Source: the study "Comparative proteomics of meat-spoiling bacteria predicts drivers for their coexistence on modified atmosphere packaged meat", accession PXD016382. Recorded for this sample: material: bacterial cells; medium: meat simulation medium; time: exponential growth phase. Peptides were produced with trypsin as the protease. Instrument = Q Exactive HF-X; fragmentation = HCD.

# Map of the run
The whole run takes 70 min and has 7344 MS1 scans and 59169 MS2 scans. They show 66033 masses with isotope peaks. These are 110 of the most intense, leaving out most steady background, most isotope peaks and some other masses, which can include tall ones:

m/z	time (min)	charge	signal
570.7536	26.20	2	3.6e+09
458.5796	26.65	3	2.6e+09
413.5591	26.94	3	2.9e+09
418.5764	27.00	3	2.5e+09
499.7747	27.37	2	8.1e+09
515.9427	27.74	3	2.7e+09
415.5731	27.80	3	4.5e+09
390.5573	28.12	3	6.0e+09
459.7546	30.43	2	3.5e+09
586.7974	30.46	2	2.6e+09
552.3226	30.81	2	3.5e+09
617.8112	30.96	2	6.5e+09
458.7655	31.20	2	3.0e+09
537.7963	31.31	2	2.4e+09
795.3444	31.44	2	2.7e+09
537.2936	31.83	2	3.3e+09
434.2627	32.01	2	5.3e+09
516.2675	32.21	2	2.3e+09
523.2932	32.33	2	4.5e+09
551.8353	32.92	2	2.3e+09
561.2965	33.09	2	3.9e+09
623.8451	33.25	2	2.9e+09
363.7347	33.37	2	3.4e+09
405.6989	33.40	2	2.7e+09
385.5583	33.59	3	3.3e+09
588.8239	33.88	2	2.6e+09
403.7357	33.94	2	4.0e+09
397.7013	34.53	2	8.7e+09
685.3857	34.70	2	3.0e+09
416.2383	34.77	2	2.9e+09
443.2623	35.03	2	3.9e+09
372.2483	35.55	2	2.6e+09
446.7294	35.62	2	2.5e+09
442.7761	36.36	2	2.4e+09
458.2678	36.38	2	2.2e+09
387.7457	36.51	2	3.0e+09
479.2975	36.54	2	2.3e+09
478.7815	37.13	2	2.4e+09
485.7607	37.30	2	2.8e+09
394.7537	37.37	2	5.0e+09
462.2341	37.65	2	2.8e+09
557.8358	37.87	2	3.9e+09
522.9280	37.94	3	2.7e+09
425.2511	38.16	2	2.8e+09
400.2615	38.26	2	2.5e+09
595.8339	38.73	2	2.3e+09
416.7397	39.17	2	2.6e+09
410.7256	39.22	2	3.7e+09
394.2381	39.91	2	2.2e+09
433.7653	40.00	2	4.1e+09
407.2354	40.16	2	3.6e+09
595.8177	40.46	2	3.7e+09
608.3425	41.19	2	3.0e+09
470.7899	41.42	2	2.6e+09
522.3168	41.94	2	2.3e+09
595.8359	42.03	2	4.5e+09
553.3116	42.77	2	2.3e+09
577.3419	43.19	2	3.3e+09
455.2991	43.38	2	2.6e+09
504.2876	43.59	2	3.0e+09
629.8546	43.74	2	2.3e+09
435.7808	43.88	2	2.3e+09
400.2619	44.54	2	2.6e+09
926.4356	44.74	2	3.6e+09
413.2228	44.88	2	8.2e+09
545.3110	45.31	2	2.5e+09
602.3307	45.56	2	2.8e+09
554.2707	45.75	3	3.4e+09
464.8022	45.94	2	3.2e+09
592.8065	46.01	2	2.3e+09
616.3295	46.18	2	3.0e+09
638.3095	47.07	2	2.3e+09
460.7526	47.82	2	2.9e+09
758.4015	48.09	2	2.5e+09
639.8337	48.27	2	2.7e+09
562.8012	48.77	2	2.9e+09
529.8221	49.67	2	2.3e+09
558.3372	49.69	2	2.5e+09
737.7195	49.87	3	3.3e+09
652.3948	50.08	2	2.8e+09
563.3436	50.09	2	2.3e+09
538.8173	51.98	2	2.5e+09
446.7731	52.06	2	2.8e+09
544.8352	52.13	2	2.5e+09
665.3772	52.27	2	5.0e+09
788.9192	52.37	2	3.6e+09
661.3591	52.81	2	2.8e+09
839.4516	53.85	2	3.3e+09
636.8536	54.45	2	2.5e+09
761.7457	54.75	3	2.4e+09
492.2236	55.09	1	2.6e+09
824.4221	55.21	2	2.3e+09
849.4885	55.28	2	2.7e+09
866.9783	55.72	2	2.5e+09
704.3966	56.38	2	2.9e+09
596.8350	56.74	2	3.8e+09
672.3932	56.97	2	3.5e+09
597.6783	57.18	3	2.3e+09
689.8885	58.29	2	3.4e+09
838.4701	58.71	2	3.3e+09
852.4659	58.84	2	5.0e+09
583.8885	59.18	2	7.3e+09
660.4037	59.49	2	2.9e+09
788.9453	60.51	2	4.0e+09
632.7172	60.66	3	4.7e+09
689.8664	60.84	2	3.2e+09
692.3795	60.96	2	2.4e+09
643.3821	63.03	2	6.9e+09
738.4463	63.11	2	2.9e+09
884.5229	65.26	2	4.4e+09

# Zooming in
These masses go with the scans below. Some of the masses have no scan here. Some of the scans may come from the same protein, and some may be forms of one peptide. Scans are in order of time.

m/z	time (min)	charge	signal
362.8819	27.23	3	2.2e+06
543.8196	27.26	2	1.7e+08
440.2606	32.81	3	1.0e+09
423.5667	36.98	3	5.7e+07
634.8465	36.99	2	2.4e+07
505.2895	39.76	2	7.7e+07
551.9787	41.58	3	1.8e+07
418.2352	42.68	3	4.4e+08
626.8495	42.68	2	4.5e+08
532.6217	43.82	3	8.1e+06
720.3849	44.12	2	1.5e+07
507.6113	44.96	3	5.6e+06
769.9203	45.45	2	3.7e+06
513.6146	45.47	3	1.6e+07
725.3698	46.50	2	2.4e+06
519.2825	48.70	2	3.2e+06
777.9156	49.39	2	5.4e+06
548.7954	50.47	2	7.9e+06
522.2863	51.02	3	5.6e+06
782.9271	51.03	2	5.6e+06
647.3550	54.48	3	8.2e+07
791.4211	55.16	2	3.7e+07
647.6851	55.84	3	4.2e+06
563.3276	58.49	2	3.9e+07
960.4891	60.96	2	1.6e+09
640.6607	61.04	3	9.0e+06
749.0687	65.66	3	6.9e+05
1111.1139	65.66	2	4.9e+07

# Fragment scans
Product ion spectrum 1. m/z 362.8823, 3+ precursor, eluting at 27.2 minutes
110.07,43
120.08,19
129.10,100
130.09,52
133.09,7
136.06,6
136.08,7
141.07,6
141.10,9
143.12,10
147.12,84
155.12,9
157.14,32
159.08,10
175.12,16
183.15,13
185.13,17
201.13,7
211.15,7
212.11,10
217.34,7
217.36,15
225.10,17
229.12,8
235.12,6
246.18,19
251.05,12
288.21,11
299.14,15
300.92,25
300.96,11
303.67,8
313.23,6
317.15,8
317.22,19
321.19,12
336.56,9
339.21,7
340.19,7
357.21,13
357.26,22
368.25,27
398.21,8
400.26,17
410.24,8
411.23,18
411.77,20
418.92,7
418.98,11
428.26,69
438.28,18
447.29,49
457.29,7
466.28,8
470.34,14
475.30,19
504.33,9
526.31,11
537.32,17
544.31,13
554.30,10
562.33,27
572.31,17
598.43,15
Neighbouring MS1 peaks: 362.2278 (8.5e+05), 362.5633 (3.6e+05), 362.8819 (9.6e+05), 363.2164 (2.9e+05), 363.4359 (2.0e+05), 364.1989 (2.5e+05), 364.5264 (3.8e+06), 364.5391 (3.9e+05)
Annotation: 129.10 = y1-H2O | 130.09 = y1-NH3 | 147.12 = y1 | 201.13 = y4-NH3²⁺ | 246.18 = y2 | 317.15 = internal SGTA | 317.22 = y3 | 321.19 = y7-H2O²⁺ | 339.21 = b3-H2O | 340.19 = b3-NH3 | 357.21 = b3 | 400.26 = y4-H2O | 410.24 = b4-H2O | 411.23 = b4-NH3 | 428.26 = b4 | 457.29 = y5-H2O | 475.30 = y5 | 544.31 = y6-H2O | 562.33 = y6
Assignment: KLDAPSGTAVK
Match probability: 0.99

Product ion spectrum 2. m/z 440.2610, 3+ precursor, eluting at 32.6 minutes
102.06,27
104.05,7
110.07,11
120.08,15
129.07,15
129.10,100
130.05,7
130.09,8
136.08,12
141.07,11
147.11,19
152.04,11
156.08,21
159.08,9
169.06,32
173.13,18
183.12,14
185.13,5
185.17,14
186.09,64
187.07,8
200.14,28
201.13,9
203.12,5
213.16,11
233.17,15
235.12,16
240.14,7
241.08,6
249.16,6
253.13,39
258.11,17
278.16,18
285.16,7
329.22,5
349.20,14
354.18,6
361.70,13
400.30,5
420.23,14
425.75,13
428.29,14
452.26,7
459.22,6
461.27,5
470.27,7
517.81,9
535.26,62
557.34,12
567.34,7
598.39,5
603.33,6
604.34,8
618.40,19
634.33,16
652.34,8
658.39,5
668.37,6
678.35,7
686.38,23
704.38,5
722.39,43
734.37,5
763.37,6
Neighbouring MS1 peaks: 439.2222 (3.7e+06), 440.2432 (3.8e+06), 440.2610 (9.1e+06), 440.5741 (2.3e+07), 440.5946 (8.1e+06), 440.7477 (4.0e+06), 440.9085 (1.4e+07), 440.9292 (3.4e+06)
Annotation: 110.07 = imm(H) | 156.08 = y1 | 169.06 = b2-NH3 | 186.09 = b2 | 235.12 = y2-H2O | 253.13 = y2 | 285.16 = b3 | 354.18 = y3 | 361.70 = y7²⁺ | 425.75 = y8²⁺ | 452.26 = b5-NH3 | 461.27 = y9²⁺ | 470.27 = internal PGTIT | 517.81 = y10²⁺ | 567.34 = y11²⁺ | 704.38 = y7-H2O | 722.39 = y7
Assignment: GQVLAKPGTITPH
Match probability: 0.99

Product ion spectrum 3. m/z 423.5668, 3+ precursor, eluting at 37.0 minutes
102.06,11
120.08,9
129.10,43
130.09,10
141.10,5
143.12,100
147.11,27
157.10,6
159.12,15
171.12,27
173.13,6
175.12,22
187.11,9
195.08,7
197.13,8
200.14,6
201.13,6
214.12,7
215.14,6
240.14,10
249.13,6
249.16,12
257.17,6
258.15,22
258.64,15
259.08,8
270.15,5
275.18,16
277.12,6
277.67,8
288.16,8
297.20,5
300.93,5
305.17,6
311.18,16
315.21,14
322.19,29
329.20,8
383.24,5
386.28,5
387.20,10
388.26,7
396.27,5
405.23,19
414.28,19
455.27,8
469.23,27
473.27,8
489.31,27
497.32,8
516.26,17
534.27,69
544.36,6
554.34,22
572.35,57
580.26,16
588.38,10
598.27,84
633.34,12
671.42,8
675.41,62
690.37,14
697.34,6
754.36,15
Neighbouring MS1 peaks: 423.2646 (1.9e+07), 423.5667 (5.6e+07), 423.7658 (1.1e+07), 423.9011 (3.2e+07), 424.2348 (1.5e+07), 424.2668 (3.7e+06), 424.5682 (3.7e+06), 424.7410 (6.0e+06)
Annotation: 102.06 = imm(E) | 120.08 = imm(F) | 175.12 = y1 | 240.14 = internal VTG-H2O | 249.16 = b5-H2O²⁺ | 258.15 = internal VTG | 277.67 = b6-H2O²⁺ | 297.20 = b3-H2O | 305.17 = y2-NH3 | 315.21 = b3 | 322.19 = y2 | 386.28 = a4 | 396.27 = b4-H2O | 405.23 = y3-CH4SO | 414.28 = b4 | 469.23 = y3 | 497.32 = b5-H2O | 534.27 = y4-CH4SO | 554.34 = b6-H2O | 572.35 = b6 | 580.26 = y4-H2O | 598.27 = y4 | 633.34 = y5-CH4SO | 671.42 = b7 | 690.37 = y6-CH4SO | 697.34 = y5 | 754.36 = y6
Assignment: KSVVTGVEM[Oxidation]FR
Match probability: 0.99

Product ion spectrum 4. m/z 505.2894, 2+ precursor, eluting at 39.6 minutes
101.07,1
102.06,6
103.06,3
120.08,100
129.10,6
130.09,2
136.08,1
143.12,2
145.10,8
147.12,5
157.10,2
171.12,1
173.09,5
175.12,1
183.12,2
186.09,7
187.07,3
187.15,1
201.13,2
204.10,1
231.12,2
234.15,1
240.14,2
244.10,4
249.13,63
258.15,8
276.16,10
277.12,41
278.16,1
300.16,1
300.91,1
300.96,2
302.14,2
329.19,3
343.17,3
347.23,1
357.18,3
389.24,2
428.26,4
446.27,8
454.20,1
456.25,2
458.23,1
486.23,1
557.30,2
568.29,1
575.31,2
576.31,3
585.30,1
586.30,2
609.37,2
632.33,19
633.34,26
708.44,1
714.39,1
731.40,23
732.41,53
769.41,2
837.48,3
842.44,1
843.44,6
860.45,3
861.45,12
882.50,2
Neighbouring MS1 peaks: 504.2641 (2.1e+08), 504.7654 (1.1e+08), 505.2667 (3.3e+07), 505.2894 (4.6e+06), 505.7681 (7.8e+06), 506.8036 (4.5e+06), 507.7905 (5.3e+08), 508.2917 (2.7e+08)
Annotation: 102.06 = imm(E) | 129.10 = y1-H2O | 130.09 = y1-NH3 | 136.08 = imm(Y) | 145.10 = a2 | 147.12 = y1 | 173.09 = b2 | 234.15 = y2 | 302.14 = b3 | 347.23 = y3 | 609.37 = y5 | 708.44 = y6 | 837.48 = y7
Assignment: TAEVYVLSK
Match probability: 0.80

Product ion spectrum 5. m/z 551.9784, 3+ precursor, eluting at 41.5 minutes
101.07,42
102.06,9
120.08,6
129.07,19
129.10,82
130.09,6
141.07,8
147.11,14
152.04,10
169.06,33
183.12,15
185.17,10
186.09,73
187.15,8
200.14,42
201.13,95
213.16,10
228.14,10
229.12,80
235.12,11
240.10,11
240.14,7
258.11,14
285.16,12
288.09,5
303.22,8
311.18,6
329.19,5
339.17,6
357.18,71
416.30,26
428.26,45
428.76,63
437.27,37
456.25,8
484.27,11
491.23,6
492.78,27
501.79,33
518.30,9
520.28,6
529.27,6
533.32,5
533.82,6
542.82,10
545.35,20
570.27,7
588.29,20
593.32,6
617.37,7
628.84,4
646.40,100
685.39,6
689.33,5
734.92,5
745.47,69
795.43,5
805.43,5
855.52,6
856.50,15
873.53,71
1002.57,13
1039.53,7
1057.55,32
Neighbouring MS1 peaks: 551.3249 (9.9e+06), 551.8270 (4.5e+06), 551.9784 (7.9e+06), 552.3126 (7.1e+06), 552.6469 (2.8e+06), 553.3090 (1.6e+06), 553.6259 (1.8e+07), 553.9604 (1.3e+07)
Relative to scan 2, the neutral mass is about 335.15 Da heavier. Recurring here: scan 2's b2 and b3. Shifted by that mass, divided by the ion's charge: that scan's y1 to 491.23 (y4 here), y2 to 588.29 (y5 here), y3 to 689.33 (y6 here), y7 to 1057.55 (y10 here), y7²⁺ to 529.27 (y10²⁺ here).
Annotation: 101.07 = imm(Q) | 120.08 = imm(F) | 169.06 = b2-NH3 | 186.09 = b2 | 285.16 = b3 | 491.23 = y4 | 529.27 = y10²⁺ | 570.27 = y5-H2O | 588.29 = y5 | 593.32 = y11²⁺ | 628.84 = y12²⁺ | 685.39 = y13²⁺ | 689.33 = y6 | 734.92 = y14²⁺ | 1039.53 = y10-H2O | 1057.55 = y10
Assignment: GQVLAKPGTITPHTSF
Match probability: 0.99

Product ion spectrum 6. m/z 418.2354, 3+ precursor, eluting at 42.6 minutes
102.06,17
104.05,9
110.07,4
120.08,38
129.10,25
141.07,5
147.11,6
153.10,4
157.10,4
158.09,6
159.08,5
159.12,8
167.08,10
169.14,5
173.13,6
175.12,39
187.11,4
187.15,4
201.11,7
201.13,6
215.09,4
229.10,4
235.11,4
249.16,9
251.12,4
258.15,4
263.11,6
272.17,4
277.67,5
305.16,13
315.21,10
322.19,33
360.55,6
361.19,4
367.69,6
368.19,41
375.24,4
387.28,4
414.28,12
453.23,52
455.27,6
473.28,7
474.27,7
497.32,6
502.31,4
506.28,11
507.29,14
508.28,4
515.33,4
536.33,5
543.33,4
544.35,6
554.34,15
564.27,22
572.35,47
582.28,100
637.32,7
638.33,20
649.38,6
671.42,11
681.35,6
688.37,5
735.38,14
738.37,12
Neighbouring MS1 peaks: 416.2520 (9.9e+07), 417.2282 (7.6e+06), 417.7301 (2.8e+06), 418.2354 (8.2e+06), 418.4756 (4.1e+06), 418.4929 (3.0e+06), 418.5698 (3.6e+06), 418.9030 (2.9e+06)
Relative to scan 3, the neutral mass is about 15.99 Da lighter. The peaks in common include that scan's b3, b4, b6, b7, y1 and y2. Shifted by that mass: that scan's y3 to 453.23, y4 to 582.28, y5 to 681.35, y6 to 738.37.
Annotation: 102.06 = imm(E) | 104.05 = imm(M) | 120.08 = imm(F) | 129.10 = internal GV-CO | 141.07 = internal TG-H2O | 157.10 = internal GV | 158.09 = y1-NH3 | 159.08 = internal TG | 159.12 = internal SV-CO | 173.13 = internal VT-CO | 175.12 = y1 | 187.11 = internal SV | 201.13 = internal VT | 249.16 = b5-H2O²⁺ | 258.15 = internal VTG | 277.67 = b6-H2O²⁺ | 305.16 = y2-NH3 | 315.21 = b3 | 322.19 = y2 | 414.28 = b4 | 453.23 = y3 | 497.32 = b5-H2O | 515.33 = b5 | 544.35 = a6 | 554.34 = b6-H2O | 564.27 = y4-H2O | 572.35 = b6 | 582.28 = y4 | 671.42 = b7 | 681.35 = y5 | 738.37 = y6
Assignment: KSVVTGVEMFR
Match probability: 0.99

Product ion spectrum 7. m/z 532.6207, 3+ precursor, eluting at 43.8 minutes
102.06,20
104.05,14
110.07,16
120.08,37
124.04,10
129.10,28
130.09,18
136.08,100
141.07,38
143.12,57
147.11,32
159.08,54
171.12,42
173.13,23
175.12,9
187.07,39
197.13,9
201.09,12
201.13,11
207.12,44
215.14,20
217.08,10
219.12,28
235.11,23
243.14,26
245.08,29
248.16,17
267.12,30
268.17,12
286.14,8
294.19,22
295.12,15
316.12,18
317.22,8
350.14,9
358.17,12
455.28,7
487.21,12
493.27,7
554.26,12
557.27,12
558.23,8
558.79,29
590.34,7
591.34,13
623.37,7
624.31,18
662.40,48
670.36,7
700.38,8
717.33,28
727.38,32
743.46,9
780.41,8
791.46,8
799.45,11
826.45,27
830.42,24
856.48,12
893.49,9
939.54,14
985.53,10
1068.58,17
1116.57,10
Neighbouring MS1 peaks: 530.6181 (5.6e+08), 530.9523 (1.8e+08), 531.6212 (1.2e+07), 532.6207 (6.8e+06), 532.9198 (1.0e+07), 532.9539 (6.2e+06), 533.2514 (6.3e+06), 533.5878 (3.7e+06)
Annotation: 102.06 = imm(E) | 110.07 = imm(H) | 129.10 = y1-H2O | 130.09 = y1-NH3 | 143.12 = a2 | 147.11 = y1 | 171.12 = b2 | 248.16 = y2 | 286.14 = b3 | 316.12 = internal ADE | 358.17 = internal DEI | 487.21 = internal DEIE | 557.27 = y4 | 591.34 = y10²⁺ | 670.36 = y5 | 727.38 = y6 | 826.45 = y7 | 939.54 = y8 | 1068.58 = y9
Assignment: VADEIEIVGIH[Carbamidomethyl]DTK
Match probability: 0.65
Other possibilities: VADEIEIVGIHD[Carbamidomethyl]TK, probability 0.10
Localization is not certain.

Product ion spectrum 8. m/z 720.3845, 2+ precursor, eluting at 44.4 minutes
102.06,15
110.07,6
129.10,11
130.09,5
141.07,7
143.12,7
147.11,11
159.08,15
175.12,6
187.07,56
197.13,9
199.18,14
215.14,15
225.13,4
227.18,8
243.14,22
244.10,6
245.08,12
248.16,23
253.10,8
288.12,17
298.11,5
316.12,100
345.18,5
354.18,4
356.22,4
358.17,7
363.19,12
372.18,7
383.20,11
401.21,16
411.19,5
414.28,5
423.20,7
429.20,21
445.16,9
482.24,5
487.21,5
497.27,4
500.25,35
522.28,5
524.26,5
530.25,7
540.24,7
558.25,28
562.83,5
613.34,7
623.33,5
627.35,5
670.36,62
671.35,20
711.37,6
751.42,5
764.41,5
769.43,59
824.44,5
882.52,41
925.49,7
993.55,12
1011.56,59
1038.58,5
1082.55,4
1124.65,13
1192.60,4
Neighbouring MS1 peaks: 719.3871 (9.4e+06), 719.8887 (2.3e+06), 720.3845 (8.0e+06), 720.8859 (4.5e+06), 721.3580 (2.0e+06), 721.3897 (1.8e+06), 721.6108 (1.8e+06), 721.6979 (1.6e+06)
Annotation: 102.06 = imm(E) | 110.07 = imm(H) | 129.10 = y1-H2O | 130.09 = y1-NH3 | 147.11 = y1 | 159.08 = a2 | 187.07 = b2 | 215.14 = internal EI-CO | 225.13 = internal EI-H2O | 243.14 = internal EI | 245.08 = internal DE | 248.16 = y2 | 253.10 = internal HD | 288.12 = a3 | 298.11 = b3-H2O | 316.12 = b3 | 345.18 = y3-H2O | 356.22 = internal IEI | 358.17 = internal DEI | 363.19 = y3 | 372.18 = internal EIE | 401.21 = a4 | 411.19 = b4-H2O | 423.20 = internal GIHD | 429.20 = b4 | 482.24 = y4-H2O | 487.21 = internal DEIE | 500.25 = y4 | 530.25 = a5 | 540.24 = b5-H2O | 558.25 = b5 | 562.83 = y10²⁺ | 613.34 = y5 | 627.35 = y11²⁺ | 670.36 = y6 | 751.42 = y7-H2O | 769.43 = y7 | 882.52 = y8 | 993.55 = y9-H2O | 1011.56 = y9 | 1124.65 = y10 | 1192.60 = b11
Assignment: ADEIEIVGIHDTK
Match probability: 0.99

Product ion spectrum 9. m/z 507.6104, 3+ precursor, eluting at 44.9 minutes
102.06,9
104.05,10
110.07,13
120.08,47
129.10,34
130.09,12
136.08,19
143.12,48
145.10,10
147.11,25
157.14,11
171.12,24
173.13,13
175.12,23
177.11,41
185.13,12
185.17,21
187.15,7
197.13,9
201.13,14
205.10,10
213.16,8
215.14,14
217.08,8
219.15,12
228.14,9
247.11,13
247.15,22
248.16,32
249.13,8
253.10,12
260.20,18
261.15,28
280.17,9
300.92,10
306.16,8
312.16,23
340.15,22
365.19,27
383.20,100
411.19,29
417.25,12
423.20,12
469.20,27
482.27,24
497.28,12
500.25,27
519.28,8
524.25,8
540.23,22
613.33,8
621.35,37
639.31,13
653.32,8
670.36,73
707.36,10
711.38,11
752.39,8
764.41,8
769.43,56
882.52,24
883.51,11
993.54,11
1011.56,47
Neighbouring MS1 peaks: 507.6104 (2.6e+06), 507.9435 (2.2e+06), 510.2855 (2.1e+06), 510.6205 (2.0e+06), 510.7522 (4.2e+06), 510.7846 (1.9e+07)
Against scan 8, the neutral mass is about 81.05 Da heavier. Recurring here: that scan's y1, y2, y4, y5, y6, y7, y8 and y9. Shifted by that mass: scan 8's b5 to 639.31 (b6 here).
Annotation: 102.06 = imm(E) | 110.07 = imm(H) | 129.10 = y1-H2O | 130.09 = y1-NH3 | 143.12 = a2 | 147.11 = y1 | 171.12 = b2 | 248.16 = y2 | 340.15 = internal D[Dehydrated]EI | 411.19 = internal AD[Dehydrated]EI | 423.20 = internal GIHD | 469.20 = internal D[Dehydrated]EIE | 497.28 = y9-H2O²⁺ | 500.25 = y4 | 613.33 = y5 | 639.31 = b6 | 670.36 = y6 | 711.38 = y13²⁺ | 752.39 = b7 | 769.43 = y7 | 882.52 = y8 | 993.54 = y9-H2O | 1011.56 = y9
Assignment: VAD[Dehydrated]EIEIVGIHDTK
Match probability: 0.50
Other possibilities: VADE[Dehydrated]IEIVGIHDTK, probability 0.25; VADEIE[Dehydrated]IVGIHDTK, probability 0.10
Localization is not certain.

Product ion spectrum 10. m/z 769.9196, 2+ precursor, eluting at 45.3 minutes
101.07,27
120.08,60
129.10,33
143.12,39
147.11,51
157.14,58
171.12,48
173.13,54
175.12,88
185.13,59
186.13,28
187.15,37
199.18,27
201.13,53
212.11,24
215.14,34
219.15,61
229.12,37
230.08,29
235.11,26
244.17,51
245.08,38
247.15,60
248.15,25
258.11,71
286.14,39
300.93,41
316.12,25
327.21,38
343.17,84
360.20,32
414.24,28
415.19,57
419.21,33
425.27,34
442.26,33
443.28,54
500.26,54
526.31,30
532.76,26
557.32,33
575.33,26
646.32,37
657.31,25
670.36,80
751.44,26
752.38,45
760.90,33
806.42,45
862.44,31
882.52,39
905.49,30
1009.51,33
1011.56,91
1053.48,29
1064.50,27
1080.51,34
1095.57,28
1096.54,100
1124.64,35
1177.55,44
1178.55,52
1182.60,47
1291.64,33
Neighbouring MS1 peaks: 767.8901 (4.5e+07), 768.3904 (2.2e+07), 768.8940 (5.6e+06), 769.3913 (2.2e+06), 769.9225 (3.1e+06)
Compared with scan 8, the neutral mass is about 99.07 Da heavier. Shared peaks include scan 8's y1, y4, y6, y8, y9 and y10. Shifted by that mass: scan 8's b2 to 286.14 (b3 here), b3 to 415.19 (b4 here), b5 to 657.31 (b6 here).
Annotation: 129.10 = y1-H2O | 143.12 = a2 | 147.11 = y1 | 171.12 = b2 | 286.14 = b3 | 316.12 = internal ADE | 415.19 = b4 | 500.26 = y4 | 657.31 = b6 | 670.36 = y6 | 752.38 = b7-H2O | 882.52 = y8 | 1011.56 = y9 | 1124.64 = y10
Assignment: VADEIEIVGIHDTK
Match probability: 0.99

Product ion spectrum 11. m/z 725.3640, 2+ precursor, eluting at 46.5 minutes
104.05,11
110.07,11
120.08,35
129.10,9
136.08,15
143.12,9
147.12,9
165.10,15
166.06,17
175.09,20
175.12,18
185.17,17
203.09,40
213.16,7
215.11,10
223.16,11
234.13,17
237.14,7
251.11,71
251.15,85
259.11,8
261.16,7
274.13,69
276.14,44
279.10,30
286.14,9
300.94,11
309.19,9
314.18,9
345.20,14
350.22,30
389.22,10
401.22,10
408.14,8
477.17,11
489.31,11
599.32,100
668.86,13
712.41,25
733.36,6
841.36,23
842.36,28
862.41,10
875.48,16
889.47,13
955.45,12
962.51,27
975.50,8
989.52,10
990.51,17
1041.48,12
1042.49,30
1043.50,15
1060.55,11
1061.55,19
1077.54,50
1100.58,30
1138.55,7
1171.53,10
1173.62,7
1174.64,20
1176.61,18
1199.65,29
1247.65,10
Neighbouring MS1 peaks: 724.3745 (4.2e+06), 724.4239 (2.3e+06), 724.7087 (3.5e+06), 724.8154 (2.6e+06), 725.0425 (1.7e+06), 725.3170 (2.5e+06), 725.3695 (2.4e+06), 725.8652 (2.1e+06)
Annotation: 104.05 = imm(M) | 136.08 = imm(Y) | 175.09 = a2 | 175.12 = y1 | 203.09 = b2 | 274.13 = b3 | 286.14 = internal AVD | 401.22 = y3 | 599.32 = y5 | 712.41 = y6 | 875.48 = y7 | 962.51 = y8 | 1077.54 = y9 | 1176.61 = y10 | 1247.65 = y11
Assignment: MAAVDSYIPTPER
Match probability: 0.99

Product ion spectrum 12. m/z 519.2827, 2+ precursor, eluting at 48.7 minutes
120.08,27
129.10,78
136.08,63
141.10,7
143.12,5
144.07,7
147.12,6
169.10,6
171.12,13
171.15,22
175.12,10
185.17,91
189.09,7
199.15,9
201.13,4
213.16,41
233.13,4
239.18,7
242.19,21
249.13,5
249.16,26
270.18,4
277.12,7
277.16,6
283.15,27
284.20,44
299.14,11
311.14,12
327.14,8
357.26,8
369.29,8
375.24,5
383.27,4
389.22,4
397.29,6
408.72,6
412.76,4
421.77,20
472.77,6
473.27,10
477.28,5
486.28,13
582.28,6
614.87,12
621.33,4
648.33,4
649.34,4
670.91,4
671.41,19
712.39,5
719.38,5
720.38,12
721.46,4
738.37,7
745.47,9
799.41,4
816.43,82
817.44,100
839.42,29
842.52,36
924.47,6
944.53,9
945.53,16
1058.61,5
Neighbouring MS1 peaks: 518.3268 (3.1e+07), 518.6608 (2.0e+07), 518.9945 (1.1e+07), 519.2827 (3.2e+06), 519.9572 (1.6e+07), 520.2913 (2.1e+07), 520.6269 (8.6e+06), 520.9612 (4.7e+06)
Relative to scan 6, the neutral mass is about 215.13 Da lighter. Shared peaks include that scan's y1, y4 and y6. Shifted by that mass: that scan's b4 to 199.15 (b2 here).
Annotation: 120.08 = imm(F) | 171.15 = a2 | 175.12 = y1 | 199.15 = b2 | 582.28 = y4 | 738.37 = y6 | 839.42 = y7
Assignment: VVTGVEMFR
Match probability: 0.60

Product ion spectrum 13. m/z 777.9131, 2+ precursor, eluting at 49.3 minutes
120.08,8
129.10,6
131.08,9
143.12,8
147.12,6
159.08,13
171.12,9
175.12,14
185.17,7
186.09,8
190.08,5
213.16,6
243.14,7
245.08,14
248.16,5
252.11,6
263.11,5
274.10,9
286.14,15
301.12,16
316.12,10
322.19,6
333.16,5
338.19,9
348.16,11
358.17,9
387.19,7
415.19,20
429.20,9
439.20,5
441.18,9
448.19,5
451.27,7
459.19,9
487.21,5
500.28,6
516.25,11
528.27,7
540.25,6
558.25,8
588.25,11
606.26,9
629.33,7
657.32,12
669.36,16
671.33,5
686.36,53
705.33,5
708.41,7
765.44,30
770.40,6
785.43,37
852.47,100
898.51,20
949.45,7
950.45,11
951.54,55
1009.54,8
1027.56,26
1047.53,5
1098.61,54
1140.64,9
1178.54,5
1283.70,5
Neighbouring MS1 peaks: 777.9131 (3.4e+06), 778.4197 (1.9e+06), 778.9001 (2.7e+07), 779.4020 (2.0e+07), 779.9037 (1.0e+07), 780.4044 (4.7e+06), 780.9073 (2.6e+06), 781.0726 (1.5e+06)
Against scan 10, the neutral mass is about 15.99 Da heavier. The peaks in common include that scan's b2, b3, b4, b6 and y1. Shifted by that mass: scan 10's y4 to 516.25, y6 to 686.36, y8 to 898.51, y9 to 1027.56, y10 to 1140.64.
Annotation: 129.10 = y1-H2O | 143.12 = a2 | 147.12 = y1 | 171.12 = b2 | 248.16 = y2 | 286.14 = b3 | 316.12 = internal ADE | 358.17 = internal DEI | 387.19 = a4 | 415.19 = b4 | 429.20 = internal ADEI | 439.20 = internal GIH[Oxidation]D | 487.21 = internal DEIE | 516.25 = y4 | 528.27 = b5 | 629.33 = y5 | 657.32 = b6 | 686.36 = y6 | 770.40 = b7 | 785.43 = y7 | 898.51 = y8 | 1009.54 = y9-H2O | 1027.56 = y9 | 1140.64 = y10
Assignment: VADEIEIVGIH[Oxidation]DTK
Match probability: 0.75

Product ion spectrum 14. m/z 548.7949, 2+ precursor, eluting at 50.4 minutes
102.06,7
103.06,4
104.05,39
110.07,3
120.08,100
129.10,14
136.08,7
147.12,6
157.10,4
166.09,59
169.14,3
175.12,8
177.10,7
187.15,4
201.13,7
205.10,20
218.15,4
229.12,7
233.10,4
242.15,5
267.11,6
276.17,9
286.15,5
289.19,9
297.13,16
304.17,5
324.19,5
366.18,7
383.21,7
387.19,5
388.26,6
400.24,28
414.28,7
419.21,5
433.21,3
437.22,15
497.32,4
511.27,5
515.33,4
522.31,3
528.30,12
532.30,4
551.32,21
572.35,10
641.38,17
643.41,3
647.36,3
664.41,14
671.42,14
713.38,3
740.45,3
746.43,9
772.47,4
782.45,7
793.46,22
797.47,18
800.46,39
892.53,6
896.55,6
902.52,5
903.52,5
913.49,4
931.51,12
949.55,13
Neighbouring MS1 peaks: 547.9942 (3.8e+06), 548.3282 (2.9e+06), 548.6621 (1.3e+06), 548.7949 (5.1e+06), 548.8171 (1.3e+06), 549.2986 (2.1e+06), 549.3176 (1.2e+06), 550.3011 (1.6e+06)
Compared with scan 6, the neutral mass is about 156.11 Da lighter. Recurring here: that scan's b4, b5, b6 and b7. Shifted by that mass: scan 6's y3 to 297.13 (y2 here).
Annotation: 102.06 = imm(E) | 104.05 = imm(M) | 120.08 = imm(F) | 129.10 = internal GV-CO | 157.10 = internal GV | 166.09 = y1 | 201.13 = internal VT | 229.12 = internal VE | 286.15 = internal GVE | 297.13 = y2 | 387.19 = internal TGVE | 414.28 = b4 | 497.32 = b5-H2O | 515.33 = b5 | 572.35 = b6 | 671.42 = b7 | 772.47 = a8 | 782.45 = b8-H2O | 800.46 = b8 | 913.49 = b9-H2O | 931.51 = b9
Assignment: KSVVTGVEMF
Match probability: 0.99

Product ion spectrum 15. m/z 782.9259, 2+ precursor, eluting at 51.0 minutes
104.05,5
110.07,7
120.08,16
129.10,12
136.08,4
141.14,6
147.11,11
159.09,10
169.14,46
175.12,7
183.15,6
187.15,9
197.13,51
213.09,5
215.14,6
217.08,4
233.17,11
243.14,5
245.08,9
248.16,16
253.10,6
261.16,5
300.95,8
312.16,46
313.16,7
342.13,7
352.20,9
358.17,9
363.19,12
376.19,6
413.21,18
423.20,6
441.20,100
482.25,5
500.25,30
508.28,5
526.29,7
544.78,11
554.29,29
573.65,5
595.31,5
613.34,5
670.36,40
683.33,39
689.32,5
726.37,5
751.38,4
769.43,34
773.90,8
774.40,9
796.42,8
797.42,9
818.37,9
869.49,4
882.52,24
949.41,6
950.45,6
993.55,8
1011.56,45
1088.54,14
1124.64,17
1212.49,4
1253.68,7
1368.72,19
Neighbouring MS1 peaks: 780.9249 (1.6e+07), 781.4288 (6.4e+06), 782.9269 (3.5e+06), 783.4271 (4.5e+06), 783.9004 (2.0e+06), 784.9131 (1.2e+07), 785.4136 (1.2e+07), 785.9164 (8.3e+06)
Compared with scan 10, this peptide measures about 26.01 Da heavier. The peaks in common include scan 10's y1, y4, y6, y8, y9 and y10. Shifted by that mass: that scan's b2 to 197.13, b3 to 312.16, b4 to 441.20, b6 to 683.33.
Annotation: 110.07 = imm(H) | 129.10 = y1-H2O | 147.11 = y1 | 169.14 = a2 | 197.13 = b2 | 215.14 = internal EI-CO | 217.08 = internal DT | 243.14 = internal EI | 245.08 = internal DE | 248.16 = y2 | 253.10 = internal HD | 312.16 = b3 | 358.17 = internal DEI | 363.19 = y3 | 413.21 = a4 | 423.20 = internal GIHD | 441.20 = b4 | 482.25 = y4-H2O | 500.25 = y4 | 526.29 = a5 | 554.29 = b5 | 613.34 = y5 | 670.36 = y6 | 683.33 = b6 | 769.43 = y7 | 796.42 = b7 | 882.52 = y8 | 993.55 = y9-H2O | 1011.56 = y9 | 1124.64 = y10 | 1253.68 = y11 | 1368.72 = y12
Assignment: [Delta:H(2)C(2)]-VADEIEIVGIHDTK
Match probability: 0.90

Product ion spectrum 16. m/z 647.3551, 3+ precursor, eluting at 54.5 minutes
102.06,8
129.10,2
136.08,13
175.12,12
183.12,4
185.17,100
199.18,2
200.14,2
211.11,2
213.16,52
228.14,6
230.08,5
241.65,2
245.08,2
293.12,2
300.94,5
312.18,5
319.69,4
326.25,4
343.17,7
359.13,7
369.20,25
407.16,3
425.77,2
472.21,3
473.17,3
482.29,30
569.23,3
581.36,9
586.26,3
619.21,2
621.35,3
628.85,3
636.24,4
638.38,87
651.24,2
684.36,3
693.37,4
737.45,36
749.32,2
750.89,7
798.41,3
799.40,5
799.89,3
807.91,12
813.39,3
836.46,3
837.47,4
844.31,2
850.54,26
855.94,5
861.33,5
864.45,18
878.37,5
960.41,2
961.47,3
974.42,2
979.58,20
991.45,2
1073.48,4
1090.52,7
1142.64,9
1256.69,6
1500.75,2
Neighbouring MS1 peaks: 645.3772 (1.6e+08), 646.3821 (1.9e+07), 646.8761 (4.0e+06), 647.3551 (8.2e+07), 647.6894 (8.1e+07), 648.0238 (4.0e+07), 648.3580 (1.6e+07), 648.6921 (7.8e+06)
Annotation: 102.06 = imm(E) | 136.08 = imm(Y) | 175.12 = y1 | 185.17 = a2 | 200.14 = internal LN-CO | 213.16 = b2 | 228.14 = internal LN | 230.08 = internal ND | 241.65 = y4²⁺ | 245.08 = internal DE | 293.12 = internal YE | 312.18 = y2 | 319.69 = y6²⁺ | 326.25 = b3 | 343.17 = internal LND | 359.13 = internal NDE | 369.20 = y3 | 407.16 = internal ENY | 425.77 = y8²⁺ | 472.21 = internal LNDE | 473.17 = internal NDEN | 482.29 = y4 | 581.36 = y5 | 621.35 = y6-NH3 | 628.85 = y11²⁺ | 638.38 = y6 | 684.36 = b6 | 693.37 = y12²⁺ | 737.45 = y7 | 750.89 = y13²⁺ | 798.41 = b7 | 799.40 = y14-NH3²⁺ | 807.91 = y14²⁺ | 850.54 = y8 | 855.94 = y15-NH3²⁺ | 864.45 = y15²⁺ | 961.47 = b8 | 979.58 = y9 | 1073.48 = b9-NH3 | 1090.52 = b9 | 1142.64 = y10 | 1256.69 = y11 | 1500.75 = y13
Assignment: LVLNDENYELVGVLGHR
Match probability: 0.99

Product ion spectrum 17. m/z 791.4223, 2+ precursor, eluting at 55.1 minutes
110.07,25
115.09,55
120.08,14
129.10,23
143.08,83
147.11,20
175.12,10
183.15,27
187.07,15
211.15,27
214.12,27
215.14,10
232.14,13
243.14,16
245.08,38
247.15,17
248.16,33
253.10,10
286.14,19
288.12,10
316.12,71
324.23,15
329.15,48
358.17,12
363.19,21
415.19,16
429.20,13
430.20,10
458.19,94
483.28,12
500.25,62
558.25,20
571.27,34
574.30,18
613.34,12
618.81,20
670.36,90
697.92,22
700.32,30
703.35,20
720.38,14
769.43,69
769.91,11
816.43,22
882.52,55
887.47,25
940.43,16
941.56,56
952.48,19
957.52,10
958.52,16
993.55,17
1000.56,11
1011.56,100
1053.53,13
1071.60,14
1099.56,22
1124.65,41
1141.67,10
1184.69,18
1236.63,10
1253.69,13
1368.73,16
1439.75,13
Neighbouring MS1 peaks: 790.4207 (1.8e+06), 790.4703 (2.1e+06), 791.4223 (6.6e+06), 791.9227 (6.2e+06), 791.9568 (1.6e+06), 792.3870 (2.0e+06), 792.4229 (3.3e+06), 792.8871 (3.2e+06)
Against scan 10, this peptide measures about 43.01 Da heavier. Shared peaks include that scan's y1, y4, y6, y8, y9 and y10. Shifted by that mass: scan 10's b2 to 214.12, b3 to 329.15, b4 to 458.19, b6 to 700.32.
Annotation: 110.07 = imm(H) | 115.09 = a1 | 129.10 = y1-H2O | 143.08 = b1 | 147.11 = y1 | 187.07 = internal AD | 214.12 = b2 | 215.14 = internal EI-CO | 243.14 = internal EI | 245.08 = internal DE | 248.16 = y2 | 253.10 = internal HD | 316.12 = internal ADE | 329.15 = b3 | 358.17 = internal DEI | 363.19 = y3 | 429.20 = internal ADEI | 430.20 = a4 | 458.19 = b4 | 500.25 = y4 | 613.34 = y5 | 670.36 = y6 | 700.32 = b6 | 720.38 = y13²⁺ | 769.43 = y7 | 882.52 = y8 | 993.55 = y9-H2O | 1011.56 = y9 | 1124.65 = y10 | 1253.69 = y11 | 1368.73 = y12 | 1439.75 = y13
Assignment: [Carbamyl]-VADEIEIVGIHDTK
Match probability: 0.90

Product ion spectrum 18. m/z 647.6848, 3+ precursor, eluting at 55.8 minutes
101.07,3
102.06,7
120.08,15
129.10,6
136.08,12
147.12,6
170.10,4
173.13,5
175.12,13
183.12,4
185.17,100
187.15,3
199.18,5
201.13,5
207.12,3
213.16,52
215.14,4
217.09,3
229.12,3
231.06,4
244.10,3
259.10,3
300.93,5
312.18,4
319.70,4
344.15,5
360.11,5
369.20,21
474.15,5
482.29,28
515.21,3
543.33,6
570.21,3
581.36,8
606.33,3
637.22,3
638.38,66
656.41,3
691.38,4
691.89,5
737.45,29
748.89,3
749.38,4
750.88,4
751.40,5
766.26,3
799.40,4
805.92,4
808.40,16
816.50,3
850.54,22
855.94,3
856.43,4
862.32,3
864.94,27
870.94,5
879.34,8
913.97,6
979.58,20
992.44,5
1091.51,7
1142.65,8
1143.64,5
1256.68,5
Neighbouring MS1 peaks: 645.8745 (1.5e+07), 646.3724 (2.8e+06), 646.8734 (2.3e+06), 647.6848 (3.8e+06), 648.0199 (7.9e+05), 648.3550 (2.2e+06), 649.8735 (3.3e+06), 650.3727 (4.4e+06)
Against scan 16, this peptide measures about 0.99 Da heavier. The peaks in common include scan 16's y5, y6, y6²⁺, y7, y8, y9, y10 and y13²⁺. Moved by the same mass, divided by the ion's charge: scan 16's b7 to 799.40, b9 to 1091.51, y14²⁺ to 808.40, y15²⁺ to 864.94.
Annotation: 102.06 = imm(E) | 136.08 = imm(Y) | 175.12 = y1 | 185.17 = a2 | 201.13 = internal LN[Deamidated]-CO | 213.16 = b2 | 229.12 = internal LN[Deamidated] | 231.06 = internal N[Deamidated]D | 244.10 = internal EN | 312.18 = y2 | 319.70 = y6²⁺ | 344.15 = internal LN[Deamidated]D | 360.11 = internal N[Deamidated]DE | 369.20 = y3 | 482.29 = y4 | 581.36 = y5 | 638.38 = y6 | 737.45 = y7 | 750.88 = y13²⁺ | 799.40 = b7 | 808.40 = y14²⁺ | 850.54 = y8 | 855.94 = y15-H2O²⁺ | 856.43 = y15-NH3²⁺ | 864.94 = y15²⁺ | 979.58 = y9 | 1091.51 = b9 | 1142.65 = y10
Assignment: LVLN[Deamidated]DENYELVGVLGHR
Match probability: 0.95
Other possibilities: LVLNDEN[Deamidated]YELVGVLGHR, probability 0.05
Localization is not certain.

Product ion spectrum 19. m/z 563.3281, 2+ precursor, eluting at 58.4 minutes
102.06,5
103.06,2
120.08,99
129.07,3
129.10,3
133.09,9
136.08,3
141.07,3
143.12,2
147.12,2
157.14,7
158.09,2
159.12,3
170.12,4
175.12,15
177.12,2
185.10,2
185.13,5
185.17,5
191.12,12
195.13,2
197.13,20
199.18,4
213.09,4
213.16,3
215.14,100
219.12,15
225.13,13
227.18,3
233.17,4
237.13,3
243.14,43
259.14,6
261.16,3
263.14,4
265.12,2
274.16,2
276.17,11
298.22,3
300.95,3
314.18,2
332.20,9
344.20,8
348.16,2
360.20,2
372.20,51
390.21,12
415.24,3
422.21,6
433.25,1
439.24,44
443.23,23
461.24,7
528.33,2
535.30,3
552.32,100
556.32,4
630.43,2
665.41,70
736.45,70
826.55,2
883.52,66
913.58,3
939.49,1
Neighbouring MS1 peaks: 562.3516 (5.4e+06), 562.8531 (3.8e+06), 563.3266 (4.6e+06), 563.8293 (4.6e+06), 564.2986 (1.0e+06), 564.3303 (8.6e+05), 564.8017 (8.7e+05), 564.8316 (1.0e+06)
Annotation: 102.06 = a1 | 120.08 = imm(F) | 136.08 = imm(Y) | 157.14 = internal AI-CO | 158.09 = y1-NH3 | 175.12 = y1 | 185.13 = internal AI | 191.12 = internal FA-CO | 199.18 = internal IL-CO | 215.14 = a2 | 219.12 = internal FA | 225.13 = b2-H2O | 227.18 = internal IL | 233.17 = internal LF-CO | 237.13 = internal YT-CO | 243.14 = b2 | 259.14 = y2-NH3 | 261.16 = internal LF | 265.12 = internal YT | 276.17 = y2 | 298.22 = internal AIL | 332.20 = internal LFA | 372.20 = b3-H2O | 390.21 = b3 | 422.21 = y3-NH3 | 433.25 = a4 | 439.24 = y3 | 443.23 = b4-H2O | 461.24 = b4 | 535.30 = y4-NH3 | 552.32 = y4 | 556.32 = b5-H2O | 665.41 = y5 | 736.45 = y6 | 883.52 = y7
Assignment: ELFAILYTR
Match probability: 0.99

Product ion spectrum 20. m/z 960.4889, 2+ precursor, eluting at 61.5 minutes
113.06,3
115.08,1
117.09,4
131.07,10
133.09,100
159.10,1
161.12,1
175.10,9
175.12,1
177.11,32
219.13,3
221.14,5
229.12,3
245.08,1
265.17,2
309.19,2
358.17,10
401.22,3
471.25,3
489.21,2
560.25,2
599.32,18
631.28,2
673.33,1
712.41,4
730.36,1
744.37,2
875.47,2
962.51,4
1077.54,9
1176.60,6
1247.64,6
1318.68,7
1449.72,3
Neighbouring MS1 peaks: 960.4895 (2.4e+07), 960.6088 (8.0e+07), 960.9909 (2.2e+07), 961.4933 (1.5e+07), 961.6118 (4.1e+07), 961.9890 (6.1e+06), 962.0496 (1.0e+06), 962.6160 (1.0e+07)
Relative to scan 11, the neutral mass is about 470.25 Da heavier. Recurring here: that scan's y3, y5, y6, y7, y8, y9, y10 and y11. Shifted by that mass: scan 11's b2 to 673.33 (b6 here), b3 to 744.37 (b7 here).
Annotation: 175.12 = y1 | 229.12 = b2 | 358.17 = b3 | 401.22 = y3 | 471.25 = b4 | 489.21 = internal DELM | 599.32 = y5 | 673.33 = b6 | 712.41 = y6 | 744.37 = b7 | 875.47 = y7 | 962.51 = y8 | 1077.54 = y9 | 1176.60 = y10 | 1247.64 = y11 | 1318.68 = y12 | 1449.72 = y13
Assignment: IDELMAAVDSYIPTPER
Match probability: 0.99

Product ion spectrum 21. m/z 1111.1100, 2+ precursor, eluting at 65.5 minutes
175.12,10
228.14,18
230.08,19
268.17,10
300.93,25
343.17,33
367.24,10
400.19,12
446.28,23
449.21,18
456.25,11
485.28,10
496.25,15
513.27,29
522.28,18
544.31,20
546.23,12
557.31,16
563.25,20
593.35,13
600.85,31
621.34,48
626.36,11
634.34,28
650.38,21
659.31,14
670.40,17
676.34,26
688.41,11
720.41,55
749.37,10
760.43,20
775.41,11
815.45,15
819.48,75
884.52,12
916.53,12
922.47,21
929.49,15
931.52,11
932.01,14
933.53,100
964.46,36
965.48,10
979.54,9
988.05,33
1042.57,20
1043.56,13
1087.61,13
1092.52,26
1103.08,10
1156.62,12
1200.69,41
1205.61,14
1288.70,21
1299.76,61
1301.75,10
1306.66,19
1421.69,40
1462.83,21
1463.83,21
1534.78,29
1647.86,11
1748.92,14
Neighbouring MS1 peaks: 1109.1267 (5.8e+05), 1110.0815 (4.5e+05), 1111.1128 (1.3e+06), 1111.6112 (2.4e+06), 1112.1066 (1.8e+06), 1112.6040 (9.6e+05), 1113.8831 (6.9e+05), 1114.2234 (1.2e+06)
Annotation: 228.14 = internal NI | 230.08 = internal DN | 268.17 = internal PGL | 343.17 = internal LDN | 367.24 = internal PGLV | 400.19 = internal GLDN | 449.21 = internal YGLD | 456.25 = y4-H2O | 522.28 = b5 | 544.31 = b11²⁺ | 593.35 = a6 | 600.85 = b12²⁺ | 621.34 = b6 | 650.38 = b13²⁺ | 720.41 = b7 | 760.43 = b15²⁺ | 819.48 = b8 | 922.47 = y8 | 933.53 = b9 | 979.54 = b19-NH3²⁺ | 988.05 = b19²⁺ | 1087.61 = b11 | 1200.69 = b12 | 1288.70 = y12 | 1299.76 = b13 | 1462.83 = b14 | 1463.83 = b14 13C
Assignment: LGVDHVVVNPGLVYGLDNILD
Match probability: 0.99
Likely interfering peptide: VFGGLTLLDTLQSQDGMASLR, 2+, precursor 1111.59. Ions: 175.12 = y1 | 446.28 = y4 | 634.34 = y6 | 688.41 = b7 | 749.37 = y7 | 916.53 = b9 | 964.46 = y9 | 1092.52 = y10 | 1205.61 = y11 | 1306.66 = y12 | 1421.69 = y13 | 1534.78 = y14 | 1647.86 = y15

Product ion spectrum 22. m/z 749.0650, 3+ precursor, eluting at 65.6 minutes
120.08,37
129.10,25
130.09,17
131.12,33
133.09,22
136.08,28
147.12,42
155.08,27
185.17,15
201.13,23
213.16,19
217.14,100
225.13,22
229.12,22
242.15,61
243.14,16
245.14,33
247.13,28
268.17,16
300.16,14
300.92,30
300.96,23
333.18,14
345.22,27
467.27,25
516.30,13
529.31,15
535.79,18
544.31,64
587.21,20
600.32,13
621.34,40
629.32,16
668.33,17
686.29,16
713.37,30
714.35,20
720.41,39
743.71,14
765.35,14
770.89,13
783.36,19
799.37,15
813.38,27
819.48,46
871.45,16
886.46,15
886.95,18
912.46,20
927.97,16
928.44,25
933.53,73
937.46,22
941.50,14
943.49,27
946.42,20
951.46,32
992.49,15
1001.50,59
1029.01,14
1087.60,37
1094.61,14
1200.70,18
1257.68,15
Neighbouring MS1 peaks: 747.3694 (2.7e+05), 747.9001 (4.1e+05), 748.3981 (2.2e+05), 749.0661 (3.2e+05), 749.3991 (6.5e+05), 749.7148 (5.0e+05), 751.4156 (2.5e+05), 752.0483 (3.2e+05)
Against scan 21, the neutral mass is about 23.97 Da heavier. The peaks in common include that scan's b6, b7, b8, b9, b11, b11²⁺ and b12. Shifted by that mass: scan 21's y8 to 946.42.
Annotation: 136.08 = imm(Y) | 229.12 = y2-H2O | 247.13 = y2 | 268.17 = internal PGL | 467.27 = b9²⁺ | 535.79 = b11-NH3²⁺ | 544.31 = b11²⁺ | 621.34 = b6 | 720.41 = b7 | 765.35 = y7-H2O | 783.36 = y7 | 819.48 = b8 | 886.46 = b17²⁺ | 933.53 = b9 | 943.49 = b18²⁺ | 946.42 = y8 | 1087.60 = b11 | 1200.70 = b12
Assignment: LGVDHVVVNPGLVYGLDNILD with an aluminium ion in place of three protons (+23.958 Da) (unlocalised)
Match probability: 0.90

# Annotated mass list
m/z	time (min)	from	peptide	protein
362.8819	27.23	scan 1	KLDAPSGTAVK	dapB
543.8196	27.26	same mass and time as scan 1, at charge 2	KLDAPSGTAVK	dapB
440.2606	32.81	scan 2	GQVLAKPGTITPH	tuf
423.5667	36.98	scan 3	KSVVTGVEM[Oxidation]FR	tuf
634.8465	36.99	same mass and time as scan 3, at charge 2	KSVVTGVEM[Oxidation]FR	tuf
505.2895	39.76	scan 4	TAEVYVLSK (uncertain)	tuf, if the peptide is right
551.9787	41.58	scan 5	GQVLAKPGTITPHTSF	tuf
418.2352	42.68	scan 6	KSVVTGVEMFR	tuf
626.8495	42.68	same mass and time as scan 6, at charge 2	KSVVTGVEMFR	tuf
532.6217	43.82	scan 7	VADEIEIVGIH[Carbamidomethyl]DTK (uncertain)	tuf, if the peptide is right
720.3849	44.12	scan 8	ADEIEIVGIHDTK	tuf
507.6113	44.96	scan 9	VAD[Dehydrated]EIEIVGIHDTK (site uncertain)	tuf
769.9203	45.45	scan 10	VADEIEIVGIHDTK	tuf
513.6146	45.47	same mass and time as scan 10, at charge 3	VADEIEIVGIHDTK	tuf
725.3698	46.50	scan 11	MAAVDSYIPTPER	tuf
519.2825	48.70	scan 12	VVTGVEMFR (uncertain)	tuf, if the peptide is right
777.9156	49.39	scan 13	VADEIEIVGIH[Oxidation]DTK (uncertain)	tuf, if the peptide is right
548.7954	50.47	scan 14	KSVVTGVEMF	tuf
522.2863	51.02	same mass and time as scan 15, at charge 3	[Delta:H(2)C(2)]-VADEIEIVGIHDTK	tuf
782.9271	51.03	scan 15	[Delta:H(2)C(2)]-VADEIEIVGIHDTK	tuf
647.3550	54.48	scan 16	LVLNDENYELVGVLGHR	dapB
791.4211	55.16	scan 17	[Carbamyl]-VADEIEIVGIHDTK	tuf
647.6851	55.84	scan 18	LVLN[Deamidated]DENYELVGVLGHR (site uncertain)	dapB
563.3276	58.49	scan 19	ELFAILYTR	GNAT family N-acetyltransferase (A0A1D2LNK5)
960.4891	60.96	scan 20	IDELMAAVDSYIPTPER	tuf
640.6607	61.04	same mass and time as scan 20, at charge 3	IDELMAAVDSYIPTPER	tuf
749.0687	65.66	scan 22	LGVDHVVVNPGLVYGLDNILD plus an aluminium ion in place of three protons (+23.958 Da), site not determined	dapB
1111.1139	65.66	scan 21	LGVDHVVVNPGLVYGLDNILD	dapB

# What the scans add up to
- Scans 1, 16, 18, 21 and 22: 3 peptides of 4-hydroxy-tetrahydrodipicolinate reductase (dapB, A0A291KI08). These scans cover residues 23-39, 160-170 and 247-267 of its 267 residues.
- Scans 2, 3, 5, 6, 8, 9, 10, 11, 14, 15, 17 and 20: 8 peptides of Elongation factor Tu (tuf, A0A1D2KGU1). These scans cover residues 189-205, 239-263 and 290-305 of its 394 residues. Scans 4, 7, 12 and 13 may belong here too.